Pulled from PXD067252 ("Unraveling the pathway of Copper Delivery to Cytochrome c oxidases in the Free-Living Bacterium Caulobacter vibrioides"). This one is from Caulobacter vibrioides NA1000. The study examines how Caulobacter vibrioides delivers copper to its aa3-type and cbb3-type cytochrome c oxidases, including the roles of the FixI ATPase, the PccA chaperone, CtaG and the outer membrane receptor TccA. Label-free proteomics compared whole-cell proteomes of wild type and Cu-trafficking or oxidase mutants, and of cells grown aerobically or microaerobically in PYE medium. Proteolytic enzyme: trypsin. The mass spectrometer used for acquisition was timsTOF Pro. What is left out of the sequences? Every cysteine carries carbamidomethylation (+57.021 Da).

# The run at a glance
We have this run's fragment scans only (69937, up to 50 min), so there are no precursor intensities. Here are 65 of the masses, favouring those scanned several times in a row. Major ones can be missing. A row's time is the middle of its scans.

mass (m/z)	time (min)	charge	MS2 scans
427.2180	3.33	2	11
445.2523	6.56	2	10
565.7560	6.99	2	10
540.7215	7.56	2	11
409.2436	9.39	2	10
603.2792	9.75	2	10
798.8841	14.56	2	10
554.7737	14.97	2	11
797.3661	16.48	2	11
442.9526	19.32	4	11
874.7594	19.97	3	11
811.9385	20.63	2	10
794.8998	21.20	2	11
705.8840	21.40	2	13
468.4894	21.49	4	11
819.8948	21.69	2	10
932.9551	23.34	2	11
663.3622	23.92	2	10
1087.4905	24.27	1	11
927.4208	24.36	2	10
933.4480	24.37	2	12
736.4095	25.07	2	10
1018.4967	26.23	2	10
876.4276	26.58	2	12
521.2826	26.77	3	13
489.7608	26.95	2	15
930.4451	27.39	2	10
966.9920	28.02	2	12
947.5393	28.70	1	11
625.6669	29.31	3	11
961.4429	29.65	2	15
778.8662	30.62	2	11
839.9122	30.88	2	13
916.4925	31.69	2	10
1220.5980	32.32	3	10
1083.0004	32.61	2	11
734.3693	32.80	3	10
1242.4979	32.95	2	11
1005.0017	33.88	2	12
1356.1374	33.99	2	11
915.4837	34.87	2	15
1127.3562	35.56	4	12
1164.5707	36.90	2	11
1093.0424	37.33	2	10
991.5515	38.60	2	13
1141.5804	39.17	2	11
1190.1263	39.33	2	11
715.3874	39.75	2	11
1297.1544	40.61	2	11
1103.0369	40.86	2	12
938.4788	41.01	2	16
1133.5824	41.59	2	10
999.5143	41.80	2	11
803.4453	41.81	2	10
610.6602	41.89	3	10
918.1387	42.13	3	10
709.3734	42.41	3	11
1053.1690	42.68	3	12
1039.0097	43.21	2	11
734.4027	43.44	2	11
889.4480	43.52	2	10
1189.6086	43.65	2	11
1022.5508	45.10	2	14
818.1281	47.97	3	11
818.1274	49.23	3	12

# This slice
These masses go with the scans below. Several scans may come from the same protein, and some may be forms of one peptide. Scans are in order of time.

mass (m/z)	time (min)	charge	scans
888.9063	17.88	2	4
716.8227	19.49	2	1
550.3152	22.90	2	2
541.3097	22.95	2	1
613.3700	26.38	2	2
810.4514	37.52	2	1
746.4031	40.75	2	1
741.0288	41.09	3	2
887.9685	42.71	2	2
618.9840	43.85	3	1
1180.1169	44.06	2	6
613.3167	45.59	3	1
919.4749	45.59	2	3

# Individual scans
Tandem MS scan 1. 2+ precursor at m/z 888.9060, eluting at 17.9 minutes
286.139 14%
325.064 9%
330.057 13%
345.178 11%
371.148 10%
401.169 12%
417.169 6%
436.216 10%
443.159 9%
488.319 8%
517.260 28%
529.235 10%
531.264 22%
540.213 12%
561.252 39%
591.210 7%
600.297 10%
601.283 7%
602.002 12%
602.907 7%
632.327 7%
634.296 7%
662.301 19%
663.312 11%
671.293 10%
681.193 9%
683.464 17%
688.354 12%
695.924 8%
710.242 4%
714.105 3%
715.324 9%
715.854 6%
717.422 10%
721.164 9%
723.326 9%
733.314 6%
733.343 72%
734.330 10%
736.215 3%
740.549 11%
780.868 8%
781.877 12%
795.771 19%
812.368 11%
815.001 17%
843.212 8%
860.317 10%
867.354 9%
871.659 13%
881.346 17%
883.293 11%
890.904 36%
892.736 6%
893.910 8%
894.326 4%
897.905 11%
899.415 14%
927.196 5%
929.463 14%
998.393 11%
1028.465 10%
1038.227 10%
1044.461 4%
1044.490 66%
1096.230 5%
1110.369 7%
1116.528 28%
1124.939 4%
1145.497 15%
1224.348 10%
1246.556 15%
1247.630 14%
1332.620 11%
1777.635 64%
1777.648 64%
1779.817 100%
Interpretation: TDKTDTAPEGETPMQR
Conf.: good
Competing matches: none found
Assigned peaks: 531.264 -> y4; 632.327 -> y5; 1044.490 -> y9; 780.868 -> y14(2+); 345.178 -> b3; 561.252 -> b5; 662.301 -> b6; 733.343 -> b7; 1145.497 -> b11; 1246.556 -> b12; 715.324 -> b7-H2O; 812.368 -> b8-H2O

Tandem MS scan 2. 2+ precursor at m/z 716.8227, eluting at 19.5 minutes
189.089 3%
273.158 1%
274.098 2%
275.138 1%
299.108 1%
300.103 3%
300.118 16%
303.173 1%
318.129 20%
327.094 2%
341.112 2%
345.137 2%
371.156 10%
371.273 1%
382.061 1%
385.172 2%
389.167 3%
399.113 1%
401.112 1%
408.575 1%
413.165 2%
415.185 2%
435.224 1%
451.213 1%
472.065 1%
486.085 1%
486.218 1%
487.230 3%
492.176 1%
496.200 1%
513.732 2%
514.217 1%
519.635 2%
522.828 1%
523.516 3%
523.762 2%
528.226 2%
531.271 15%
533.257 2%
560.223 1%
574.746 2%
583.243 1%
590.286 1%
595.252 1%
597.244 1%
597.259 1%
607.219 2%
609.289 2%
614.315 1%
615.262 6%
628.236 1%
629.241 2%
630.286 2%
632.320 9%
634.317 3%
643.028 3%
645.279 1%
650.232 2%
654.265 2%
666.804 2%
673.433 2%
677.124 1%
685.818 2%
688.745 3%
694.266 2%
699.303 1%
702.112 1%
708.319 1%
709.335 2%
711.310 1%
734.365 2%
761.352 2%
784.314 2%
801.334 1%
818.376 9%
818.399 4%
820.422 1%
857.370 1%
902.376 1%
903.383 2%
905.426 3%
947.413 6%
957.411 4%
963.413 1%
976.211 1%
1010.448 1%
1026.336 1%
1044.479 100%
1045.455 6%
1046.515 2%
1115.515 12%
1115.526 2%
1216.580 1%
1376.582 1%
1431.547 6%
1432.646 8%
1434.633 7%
Relative to scan 1, this peptide measures about 344.17 Da lighter. Recurring here: that scan's y4, y5 and y9. Shifted by that mass: that scan's b6 to 318.129 (b3 here), b7 to 389.167 (b4 here), b11 to 801.334 (b8 here), b12 to 902.376 (b9 here).
Interpretation: TDTAPEGETPMQR
Conf.: firm
Competing matches: none found
Assigned peaks: 303.173 -> y2; 531.271 -> y4; 632.320 -> y5; 761.352 -> y6; 818.376 -> y7; 947.413 -> y8; 1044.479 -> y9; 1115.515 -> y10; 1216.580 -> y11; 318.129 -> b3; 389.167 -> b4; 486.218 -> b5; 615.262 -> b6; 801.334 -> b8; 902.376 -> b9; 614.315 -> y5-H2O; 513.732 -> y9-H2O(2+); 300.118 -> b3-H2O; 371.156 -> b4-H2O; 597.259 -> b6-H2O; 654.265 -> b7-H2O; 189.089 -> a2; 708.319 -> precursor-NH3(2+); 1432.646 -> precursor; 385.172 -> internal DTAP; 413.165 -> internal PEGE; 514.217 -> internal PEGET

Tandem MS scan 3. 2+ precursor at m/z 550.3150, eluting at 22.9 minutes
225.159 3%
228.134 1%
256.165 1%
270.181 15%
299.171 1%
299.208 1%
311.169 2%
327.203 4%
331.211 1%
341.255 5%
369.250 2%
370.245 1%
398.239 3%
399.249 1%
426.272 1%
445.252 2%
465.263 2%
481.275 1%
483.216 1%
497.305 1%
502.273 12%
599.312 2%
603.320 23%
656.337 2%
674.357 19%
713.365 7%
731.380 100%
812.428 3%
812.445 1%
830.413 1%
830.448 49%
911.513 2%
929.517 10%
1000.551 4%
Interpretation: VAVVGATGNVGR
Conf.: firm
Competing matches: none found
Assigned peaks: 331.211 -> y3; 445.252 -> y4; 502.273 -> y5; 603.320 -> y6; 674.357 -> y7; 731.380 -> y8; 830.448 -> y9; 929.517 -> y10; 465.263 -> y10(2+); 1000.551 -> y11; 270.181 -> b3; 369.250 -> b4; 426.272 -> b5; 497.305 -> b6; 713.365 -> y8-H2O; 812.445 -> y9-H2O; 911.513 -> y10-H2O; 341.255 -> a4; 228.134 -> internal VGA; 256.165 -> internal VVG; 327.203 -> internal AVVG

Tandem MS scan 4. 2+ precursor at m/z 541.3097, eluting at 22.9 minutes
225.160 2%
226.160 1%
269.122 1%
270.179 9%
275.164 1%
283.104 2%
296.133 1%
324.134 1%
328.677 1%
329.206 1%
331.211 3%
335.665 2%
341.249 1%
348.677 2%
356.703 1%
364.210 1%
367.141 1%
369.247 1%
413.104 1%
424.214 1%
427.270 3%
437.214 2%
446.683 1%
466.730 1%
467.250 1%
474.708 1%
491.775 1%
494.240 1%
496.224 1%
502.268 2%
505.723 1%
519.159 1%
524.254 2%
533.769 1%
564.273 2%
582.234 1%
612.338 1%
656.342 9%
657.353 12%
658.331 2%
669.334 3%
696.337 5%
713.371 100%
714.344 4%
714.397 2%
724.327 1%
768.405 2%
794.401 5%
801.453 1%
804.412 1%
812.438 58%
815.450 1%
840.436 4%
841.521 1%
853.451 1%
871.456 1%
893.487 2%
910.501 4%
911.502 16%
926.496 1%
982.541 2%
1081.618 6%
Against scan 3, this peptide measures about 18.01 Da lighter. Recurring here: that scan's b3, b4, y3 and y5. Shifted by that mass: scan 3's y7 to 656.342, y8 to 713.371, y9 to 812.438, y10 to 911.502, y11 to 982.541.
Interpretation: VAVVGAT(-18.01)GNVGR
Conf.: good
Competing matches: none found
Assigned peaks: 331.211 -> y3; 502.268 -> y5; 656.342 -> y7; 328.677 -> y7(2+); 713.371 -> y8; 812.438 -> y9; 911.502 -> y10; 982.541 -> y11; 491.775 -> y11(2+); 270.179 -> b3; 369.247 -> b4; 696.337 -> y8-NH3; 348.677 -> y8-NH3(2+); 893.487 -> y10-H2O; 269.122 -> internal GAT(-18.01)G

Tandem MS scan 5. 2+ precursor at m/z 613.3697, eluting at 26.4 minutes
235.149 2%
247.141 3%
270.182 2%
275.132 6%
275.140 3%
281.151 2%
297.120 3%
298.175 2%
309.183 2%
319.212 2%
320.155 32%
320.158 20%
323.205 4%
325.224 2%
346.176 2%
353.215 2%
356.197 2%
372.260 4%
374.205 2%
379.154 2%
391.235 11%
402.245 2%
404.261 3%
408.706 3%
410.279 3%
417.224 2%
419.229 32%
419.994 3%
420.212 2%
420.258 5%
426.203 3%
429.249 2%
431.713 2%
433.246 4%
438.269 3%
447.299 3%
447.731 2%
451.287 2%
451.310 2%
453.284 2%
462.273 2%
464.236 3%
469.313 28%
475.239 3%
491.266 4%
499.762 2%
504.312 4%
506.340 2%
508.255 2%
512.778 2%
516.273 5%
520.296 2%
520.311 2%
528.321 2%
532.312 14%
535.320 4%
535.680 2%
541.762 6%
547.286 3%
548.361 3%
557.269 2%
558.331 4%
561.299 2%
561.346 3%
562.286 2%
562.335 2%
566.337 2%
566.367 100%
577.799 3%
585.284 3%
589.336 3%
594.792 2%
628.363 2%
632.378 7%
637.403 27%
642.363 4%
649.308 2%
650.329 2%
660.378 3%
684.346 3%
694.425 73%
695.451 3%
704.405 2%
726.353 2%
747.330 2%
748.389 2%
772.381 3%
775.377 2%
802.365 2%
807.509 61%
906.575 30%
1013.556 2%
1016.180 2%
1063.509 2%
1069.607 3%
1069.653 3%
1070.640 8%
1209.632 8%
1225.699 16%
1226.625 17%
Interpretation: GVYVLGAPPPKK
Conf.: firm
Competing matches: none found
Assigned peaks: 372.260 -> y3; 469.313 -> y4; 566.367 -> y5; 637.403 -> y6; 694.425 -> y7; 807.509 -> y8; 404.261 -> y8(2+); 906.575 -> y9; 535.320 -> y10(2+); 320.158 -> b3; 419.229 -> b4; 532.312 -> b5; 589.336 -> b6; 660.378 -> b7; 642.363 -> b7-H2O; 391.235 -> a4; 632.378 -> a7; 270.182 -> internal VLG; 323.205 -> internal PPK; 420.258 -> internal PPPK; 433.246 -> internal YVLG

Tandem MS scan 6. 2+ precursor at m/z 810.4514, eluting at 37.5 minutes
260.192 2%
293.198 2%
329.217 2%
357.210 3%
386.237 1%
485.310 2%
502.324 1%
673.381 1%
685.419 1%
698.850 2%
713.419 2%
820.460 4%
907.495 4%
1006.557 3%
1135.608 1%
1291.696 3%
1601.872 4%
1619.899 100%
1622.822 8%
Interpretation: KSIGVEVSFGNEILK
Conf.: firm
Competing matches: none found
Assigned peaks: 260.192 -> y2; 502.324 -> y4; 673.381 -> y6; 820.460 -> y7; 907.495 -> y8; 1006.557 -> y9; 1135.608 -> y10; 1291.696 -> y12; 329.217 -> b3; 386.237 -> b4; 485.310 -> b5; 713.419 -> b7; 357.210 -> b7(2+); 1619.899 -> precursor

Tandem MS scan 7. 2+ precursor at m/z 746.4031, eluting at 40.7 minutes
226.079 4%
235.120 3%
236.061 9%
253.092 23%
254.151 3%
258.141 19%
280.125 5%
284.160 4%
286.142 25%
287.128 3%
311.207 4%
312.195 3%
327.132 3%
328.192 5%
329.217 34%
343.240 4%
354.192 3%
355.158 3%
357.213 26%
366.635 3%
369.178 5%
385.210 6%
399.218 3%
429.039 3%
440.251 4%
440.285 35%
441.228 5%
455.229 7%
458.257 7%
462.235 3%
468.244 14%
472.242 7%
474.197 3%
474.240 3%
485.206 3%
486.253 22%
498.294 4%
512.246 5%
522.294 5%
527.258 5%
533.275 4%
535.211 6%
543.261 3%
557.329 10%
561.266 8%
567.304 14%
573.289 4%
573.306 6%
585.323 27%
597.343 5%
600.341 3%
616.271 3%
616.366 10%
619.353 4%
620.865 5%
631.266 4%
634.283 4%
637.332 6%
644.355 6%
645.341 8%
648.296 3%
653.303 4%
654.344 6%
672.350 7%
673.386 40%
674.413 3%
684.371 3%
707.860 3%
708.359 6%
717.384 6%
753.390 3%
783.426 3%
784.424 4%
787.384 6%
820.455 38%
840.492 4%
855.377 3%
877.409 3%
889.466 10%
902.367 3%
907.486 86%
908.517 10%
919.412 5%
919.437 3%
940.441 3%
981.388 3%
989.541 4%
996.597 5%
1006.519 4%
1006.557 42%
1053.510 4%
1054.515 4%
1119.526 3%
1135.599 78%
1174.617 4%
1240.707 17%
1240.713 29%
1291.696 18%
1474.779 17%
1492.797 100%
Against scan 6, this peptide measures about 128.10 Da lighter. The peaks in common include scan 6's y6, y7, y8, y9, y10 and y12. Shifted by that mass: that scan's b4 to 258.141 (b3 here), b5 to 357.213 (b4 here), b7 to 585.323 (b6 here).
Interpretation: SIGVEVSFGNEILK
Conf.: firm
Competing matches: none found
Assigned peaks: 616.366 -> y5; 673.386 -> y6; 820.455 -> y7; 907.486 -> y8; 1006.557 -> y9; 1135.599 -> y10; 1291.696 -> y12; 258.141 -> b3; 357.213 -> b4; 486.253 -> b5; 585.323 -> b6; 672.350 -> b7; 1119.526 -> b11; 889.466 -> y8-H2O; 989.541 -> y9-NH3; 637.332 -> y12-H2O(2+); 468.244 -> b5-H2O; 567.304 -> b6-H2O; 654.344 -> b7-H2O; 329.217 -> a4; 458.257 -> a5; 557.329 -> a6; 644.355 -> a7; 286.142 -> internal GVE; 385.210 -> internal GVEV
Another precursor seems to contribute: DHPFGVWTLPPVK, 2+, precursor 746.90. Ions: 253.092 -> b2; 440.285 -> y4; 653.303 -> b6; 840.492 -> y7; 1053.510 -> b9; 1240.707 -> y11

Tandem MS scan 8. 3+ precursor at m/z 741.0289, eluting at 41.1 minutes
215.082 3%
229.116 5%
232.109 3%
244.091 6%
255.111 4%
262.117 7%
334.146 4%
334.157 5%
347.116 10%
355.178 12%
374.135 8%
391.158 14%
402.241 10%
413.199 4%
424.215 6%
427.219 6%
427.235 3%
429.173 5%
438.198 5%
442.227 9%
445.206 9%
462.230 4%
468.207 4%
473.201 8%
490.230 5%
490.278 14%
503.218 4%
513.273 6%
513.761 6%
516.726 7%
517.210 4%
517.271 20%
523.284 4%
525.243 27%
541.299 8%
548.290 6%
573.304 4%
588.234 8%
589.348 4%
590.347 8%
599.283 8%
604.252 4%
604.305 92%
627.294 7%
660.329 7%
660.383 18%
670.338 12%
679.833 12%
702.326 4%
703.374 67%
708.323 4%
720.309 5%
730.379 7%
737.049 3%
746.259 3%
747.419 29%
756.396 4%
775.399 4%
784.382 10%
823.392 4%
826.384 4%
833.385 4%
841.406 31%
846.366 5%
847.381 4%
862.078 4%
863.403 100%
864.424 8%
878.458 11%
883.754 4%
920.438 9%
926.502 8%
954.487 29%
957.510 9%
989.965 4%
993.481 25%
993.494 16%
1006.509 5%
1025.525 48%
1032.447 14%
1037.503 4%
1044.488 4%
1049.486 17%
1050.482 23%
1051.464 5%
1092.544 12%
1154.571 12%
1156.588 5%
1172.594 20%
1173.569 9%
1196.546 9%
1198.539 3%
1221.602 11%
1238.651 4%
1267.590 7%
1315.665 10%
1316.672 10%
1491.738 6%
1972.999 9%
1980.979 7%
Interpretation: KDPTVENGLAFWCVSDNLR
Conf.: firm
Competing matches: none found
Assigned peaks: 402.241 -> y3; 517.271 -> y4; 604.305 -> y5; 703.374 -> y6; 863.403 -> y7; 1049.486 -> y8; 525.243 -> y8(2+); 1196.546 -> y9; 1267.590 -> y10; 442.227 -> b4; 541.299 -> b5; 670.338 -> b6; 784.382 -> b7; 841.406 -> b8; 954.487 -> b9; 1025.525 -> b10; 513.273 -> b10(2+); 1172.594 -> b11; 679.833 -> b12(2+); 846.366 -> y7-NH3; 1032.447 -> y8-NH3; 516.726 -> y8-NH3(2+); 424.215 -> b4-H2O; 523.284 -> b5-H2O; 823.392 -> b8-H2O; 1154.571 -> b11-H2O; 229.116 -> internal VE; 244.091 -> internal EN; 334.157 -> internal FW; 347.116 -> internal WC; 413.199 -> internal DPTV; 427.219 -> internal PTVE

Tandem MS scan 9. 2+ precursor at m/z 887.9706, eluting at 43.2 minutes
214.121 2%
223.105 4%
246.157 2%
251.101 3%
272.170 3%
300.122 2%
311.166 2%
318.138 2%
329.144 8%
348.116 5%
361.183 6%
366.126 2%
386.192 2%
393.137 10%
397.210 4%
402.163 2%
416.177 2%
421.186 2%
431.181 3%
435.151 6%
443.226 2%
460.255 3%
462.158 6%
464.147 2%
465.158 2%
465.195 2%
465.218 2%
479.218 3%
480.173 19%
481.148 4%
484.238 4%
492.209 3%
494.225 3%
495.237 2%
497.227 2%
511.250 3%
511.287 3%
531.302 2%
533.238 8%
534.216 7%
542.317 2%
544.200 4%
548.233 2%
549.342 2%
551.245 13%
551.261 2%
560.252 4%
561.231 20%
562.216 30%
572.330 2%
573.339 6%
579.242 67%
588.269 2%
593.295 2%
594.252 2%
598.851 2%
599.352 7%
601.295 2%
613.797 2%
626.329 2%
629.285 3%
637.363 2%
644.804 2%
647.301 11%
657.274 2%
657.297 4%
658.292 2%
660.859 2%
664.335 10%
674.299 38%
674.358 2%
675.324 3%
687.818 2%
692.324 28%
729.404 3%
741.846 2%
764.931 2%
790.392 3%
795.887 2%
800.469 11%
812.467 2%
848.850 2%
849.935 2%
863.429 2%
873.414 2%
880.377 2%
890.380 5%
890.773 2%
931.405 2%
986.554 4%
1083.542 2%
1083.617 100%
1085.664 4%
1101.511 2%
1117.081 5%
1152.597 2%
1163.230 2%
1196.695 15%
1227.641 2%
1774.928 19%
Interpretation: SYDNVLPSVNIIVDAR
Conf.: firm
Competing matches: none found
Assigned peaks: 246.157 -> y2; 361.183 -> y3; 460.255 -> y4; 573.339 -> y5; 800.469 -> y7; 986.554 -> y9; 1083.617 -> y10; 542.317 -> y10(2+); 1196.695 -> y11; 598.851 -> y11(2+); 251.101 -> b2; 366.126 -> b3; 480.173 -> b4; 579.242 -> b5; 692.324 -> b6; 443.226 -> y4-NH3; 348.116 -> b3-H2O; 462.158 -> b4-H2O; 561.231 -> b5-H2O; 562.216 -> b5-NH3; 223.105 -> a2; 551.245 -> a5; 664.335 -> a6; 1774.928 -> precursor; 329.144 -> internal DNV; 393.137 -> internal YDN; 492.209 -> internal YDNV; 511.287 -> internal PSVNI

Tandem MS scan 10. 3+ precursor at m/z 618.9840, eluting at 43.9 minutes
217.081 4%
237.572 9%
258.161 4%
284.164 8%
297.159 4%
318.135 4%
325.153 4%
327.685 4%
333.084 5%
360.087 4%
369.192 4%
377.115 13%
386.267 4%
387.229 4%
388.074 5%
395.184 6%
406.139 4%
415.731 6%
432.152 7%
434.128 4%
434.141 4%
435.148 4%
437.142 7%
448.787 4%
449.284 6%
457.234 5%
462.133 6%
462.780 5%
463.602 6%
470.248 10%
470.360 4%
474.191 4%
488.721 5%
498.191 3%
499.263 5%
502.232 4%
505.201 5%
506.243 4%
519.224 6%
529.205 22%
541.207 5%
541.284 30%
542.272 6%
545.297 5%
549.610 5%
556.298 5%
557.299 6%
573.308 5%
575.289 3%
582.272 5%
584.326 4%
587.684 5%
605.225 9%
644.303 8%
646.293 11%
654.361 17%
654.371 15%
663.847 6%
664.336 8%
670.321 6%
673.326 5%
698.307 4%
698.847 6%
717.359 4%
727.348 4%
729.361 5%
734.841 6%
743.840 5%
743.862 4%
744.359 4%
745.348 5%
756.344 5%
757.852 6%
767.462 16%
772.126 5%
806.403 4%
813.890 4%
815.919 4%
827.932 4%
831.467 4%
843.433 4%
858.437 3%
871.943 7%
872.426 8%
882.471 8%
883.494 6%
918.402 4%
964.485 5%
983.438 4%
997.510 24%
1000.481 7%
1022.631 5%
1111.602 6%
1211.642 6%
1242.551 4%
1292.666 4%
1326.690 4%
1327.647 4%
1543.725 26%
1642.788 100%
Interpretation: LVVGCDTIDDLLAWHK
Conf.: firm
Competing matches: none found
Assigned peaks: 470.248 -> y3; 541.284 -> y4; 654.371 -> y5; 327.685 -> y5(2+); 767.462 -> y6; 882.471 -> y7; 997.510 -> y8; 499.263 -> y8(2+); 1211.642 -> y10; 1326.690 -> y11; 663.847 -> y11(2+); 743.862 -> y12(2+); 1543.725 -> y13; 1642.788 -> y14; 644.303 -> b6; 745.348 -> b7; 858.437 -> b8; 734.841 -> y12-H2O(2+); 727.348 -> b7-H2O; 717.359 -> a7; 333.084 -> internal GCD; 377.115 -> internal CDT; 395.184 -> internal AWH; 432.152 -> internal VGCD; 744.359 -> y12(2+) 13C

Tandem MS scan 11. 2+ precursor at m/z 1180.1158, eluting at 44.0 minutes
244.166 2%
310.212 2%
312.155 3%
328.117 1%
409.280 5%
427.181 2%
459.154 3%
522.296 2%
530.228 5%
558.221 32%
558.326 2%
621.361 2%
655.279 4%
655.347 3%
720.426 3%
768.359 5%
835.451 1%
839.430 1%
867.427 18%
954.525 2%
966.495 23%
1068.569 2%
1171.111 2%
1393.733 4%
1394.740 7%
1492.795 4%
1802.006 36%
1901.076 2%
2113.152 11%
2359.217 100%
Interpretation: MDPDVPLVVPEVNPEAVNSLPK
Conf.: tentative
Competing matches: MDPDVPLVVPEVNPEAVNSIPK [tentative]
Assigned peaks (first sequence): 244.166 -> y2; 558.326 -> y5; 954.525 -> y9; 1068.569 -> y10; 1393.733 -> y13; 1492.795 -> y14; 1802.006 -> y17; 1901.076 -> y18; 2113.152 -> y20; 459.154 -> b4; 558.221 -> b5; 655.279 -> b6; 768.359 -> b7; 867.427 -> b8; 966.495 -> b9; 530.228 -> a5; 839.430 -> a8; 1171.111 -> precursor-H2O(2+); 2359.217 -> precursor; 310.212 -> internal VPL; 312.155 -> internal PDV; 409.280 -> internal VPLV; 427.181 -> internal DPDV; 522.296 -> internal PDVPL; 621.361 -> internal PDVPLV; 1394.740 -> y13 13C

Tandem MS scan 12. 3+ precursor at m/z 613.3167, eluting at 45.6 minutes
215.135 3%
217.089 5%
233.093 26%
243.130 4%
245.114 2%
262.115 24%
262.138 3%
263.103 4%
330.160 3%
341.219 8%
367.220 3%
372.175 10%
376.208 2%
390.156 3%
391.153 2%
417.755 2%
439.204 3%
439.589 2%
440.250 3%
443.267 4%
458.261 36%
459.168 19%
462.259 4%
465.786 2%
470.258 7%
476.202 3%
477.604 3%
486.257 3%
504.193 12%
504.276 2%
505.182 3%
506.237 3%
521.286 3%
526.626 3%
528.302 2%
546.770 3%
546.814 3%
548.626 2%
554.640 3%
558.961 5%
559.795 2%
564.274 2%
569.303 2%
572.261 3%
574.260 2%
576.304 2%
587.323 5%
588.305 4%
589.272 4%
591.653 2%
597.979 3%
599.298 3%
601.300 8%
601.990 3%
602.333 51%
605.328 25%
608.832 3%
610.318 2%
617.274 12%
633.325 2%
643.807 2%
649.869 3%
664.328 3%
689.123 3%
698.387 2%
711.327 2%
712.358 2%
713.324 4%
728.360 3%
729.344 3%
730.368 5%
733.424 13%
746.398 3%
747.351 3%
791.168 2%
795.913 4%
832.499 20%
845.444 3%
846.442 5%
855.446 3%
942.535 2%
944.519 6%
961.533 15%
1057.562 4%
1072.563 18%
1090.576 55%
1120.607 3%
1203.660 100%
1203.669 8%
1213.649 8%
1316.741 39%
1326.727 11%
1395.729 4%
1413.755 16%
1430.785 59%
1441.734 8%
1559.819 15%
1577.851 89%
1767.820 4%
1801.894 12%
Interpretation: EMFNILEEVKFPVDK
Conf.: firm
Competing matches: none found
Assigned peaks: 262.138 -> y2; 458.261 -> y4; 605.328 -> y5; 733.424 -> y6; 832.499 -> y7; 961.533 -> y8; 1090.576 -> y9; 1203.660 -> y10; 602.333 -> y10(2+); 1316.741 -> y11; 1430.785 -> y12; 477.604 -> y12(3+); 1577.851 -> y13; 526.626 -> y13(3+); 245.114 -> y2-NH3; 440.250 -> y4-H2O; 587.323 -> y5-H2O; 588.305 -> y5-NH3; 1072.563 -> y9-H2O; 649.869 -> y11-H2O(2+); 1413.755 -> y12-NH3; 846.442 -> y14-NH3(2+); 504.193 -> b4-H2O; 617.274 -> b5-H2O; 233.093 -> a2; 341.219 -> internal NIL; 372.175 -> internal LEE; 470.258 -> internal NILE; 486.257 -> internal EEVK

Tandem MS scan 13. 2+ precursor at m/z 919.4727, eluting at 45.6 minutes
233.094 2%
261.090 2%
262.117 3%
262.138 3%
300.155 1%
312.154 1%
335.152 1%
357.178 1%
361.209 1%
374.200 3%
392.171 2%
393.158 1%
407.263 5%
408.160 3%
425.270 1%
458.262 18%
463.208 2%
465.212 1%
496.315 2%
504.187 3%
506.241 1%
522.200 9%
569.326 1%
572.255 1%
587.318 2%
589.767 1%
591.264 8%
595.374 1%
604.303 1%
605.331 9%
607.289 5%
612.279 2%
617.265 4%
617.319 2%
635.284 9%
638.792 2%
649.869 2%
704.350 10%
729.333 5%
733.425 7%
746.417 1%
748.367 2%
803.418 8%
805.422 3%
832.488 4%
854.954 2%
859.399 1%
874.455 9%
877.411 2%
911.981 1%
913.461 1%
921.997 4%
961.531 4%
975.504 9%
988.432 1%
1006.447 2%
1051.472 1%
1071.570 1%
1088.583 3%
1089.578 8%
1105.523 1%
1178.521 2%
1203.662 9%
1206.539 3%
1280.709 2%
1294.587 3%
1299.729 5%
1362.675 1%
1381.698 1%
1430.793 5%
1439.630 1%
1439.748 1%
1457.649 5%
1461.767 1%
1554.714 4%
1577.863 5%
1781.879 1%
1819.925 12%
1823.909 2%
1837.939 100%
Same neutral mass as scan 12, in a different charge state and at about the same time. Shared peaks include scan 12's y4, y5, y6, y7, y8, y10, y12 and y13.
Interpretation: EMFNILEEVKFPVDK
Conf.: firm
Competing matches: none found
Assigned peaks: 262.138 -> y2; 361.209 -> y3; 458.262 -> y4; 605.331 -> y5; 733.425 -> y6; 832.488 -> y7; 961.531 -> y8; 1203.662 -> y10; 1430.793 -> y12; 1577.863 -> y13; 854.954 -> y14(2+); 261.090 -> b2; 408.160 -> b3; 522.200 -> b4; 635.284 -> b5; 748.367 -> b6; 877.411 -> b7; 1006.447 -> b8; 1105.523 -> b9; 617.319 -> b10(2+); 587.318 -> y5-H2O; 1299.729 -> y11-NH3; 649.869 -> y11-H2O(2+); 504.187 -> b4-H2O; 617.265 -> b5-H2O; 859.399 -> b7-H2O; 988.432 -> b8-H2O; 1362.675 -> b11-H2O; 233.094 -> a2; 607.289 -> a5; 1837.939 -> precursor; 312.154 -> internal PVD; 393.158 -> internal MFN; 506.241 -> internal MFNI
Another precursor seems to contribute: DLAVEEGAHEATAYPLLTAVIQAGCR, 3+, precursor 919.13. Ions: 300.155 -> b3; 335.152 -> y2; 392.171 -> y3; 463.208 -> y4; 591.264 -> y5; 704.350 -> y6; 803.418 -> y7; 874.455 -> y8; 975.504 -> y9; 1051.472 -> b10; 1088.583 -> y10; 1294.587 -> b13; 1457.649 -> b14; 1554.714 -> b15

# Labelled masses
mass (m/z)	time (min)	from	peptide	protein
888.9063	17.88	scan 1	TDKTDTAPEGETPMQR	Uncharacterized protein (A0A0H3C8K8)
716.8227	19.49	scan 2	TDTAPEGETPMQR	Uncharacterized protein (A0A0H3C8K8)
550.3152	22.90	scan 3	VAVVGATGNVGR	asd
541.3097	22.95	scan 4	VAVVGAT(-18.01)GNVGR	asd
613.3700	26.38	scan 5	GVYVLGAPPPKK	asd
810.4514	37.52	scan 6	KSIGVEVSFGNEILK	asd
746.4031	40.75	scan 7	SIGVEVSFGNEILK	asd
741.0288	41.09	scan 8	KDPTVENGLAFWCVSDNLR	asd
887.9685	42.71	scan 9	SYDNVLPSVNIIVDAR	nagA
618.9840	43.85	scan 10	LVVGCDTIDDLLAWHK	Conserved hypothetical cytosolic protein (A0A0H3C9C8)
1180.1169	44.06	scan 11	MDPDVPLVVPEVNPEAVNSLPK (I or L uncertain)	asd
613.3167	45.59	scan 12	EMFNILEEVKFPVDK	asd
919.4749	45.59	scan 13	EMFNILEEVKFPVDK	asd

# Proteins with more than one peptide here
- Scans 1 and 2: 2 peptides of Uncharacterized protein (CCNA_01079, A0A0H3C8K8). These scans cover residues 2-17 of its 58 residues.
- Scans 3, 4, 5, 6, 7, 8, 11, 12 and 13: 7 peptides of Aspartate-semialdehyde dehydrogenase (asd, A0A0H3C356). These scans cover residues 5-31, 39-53, 100-121, 175-186 and 298-316 of its 342 residues.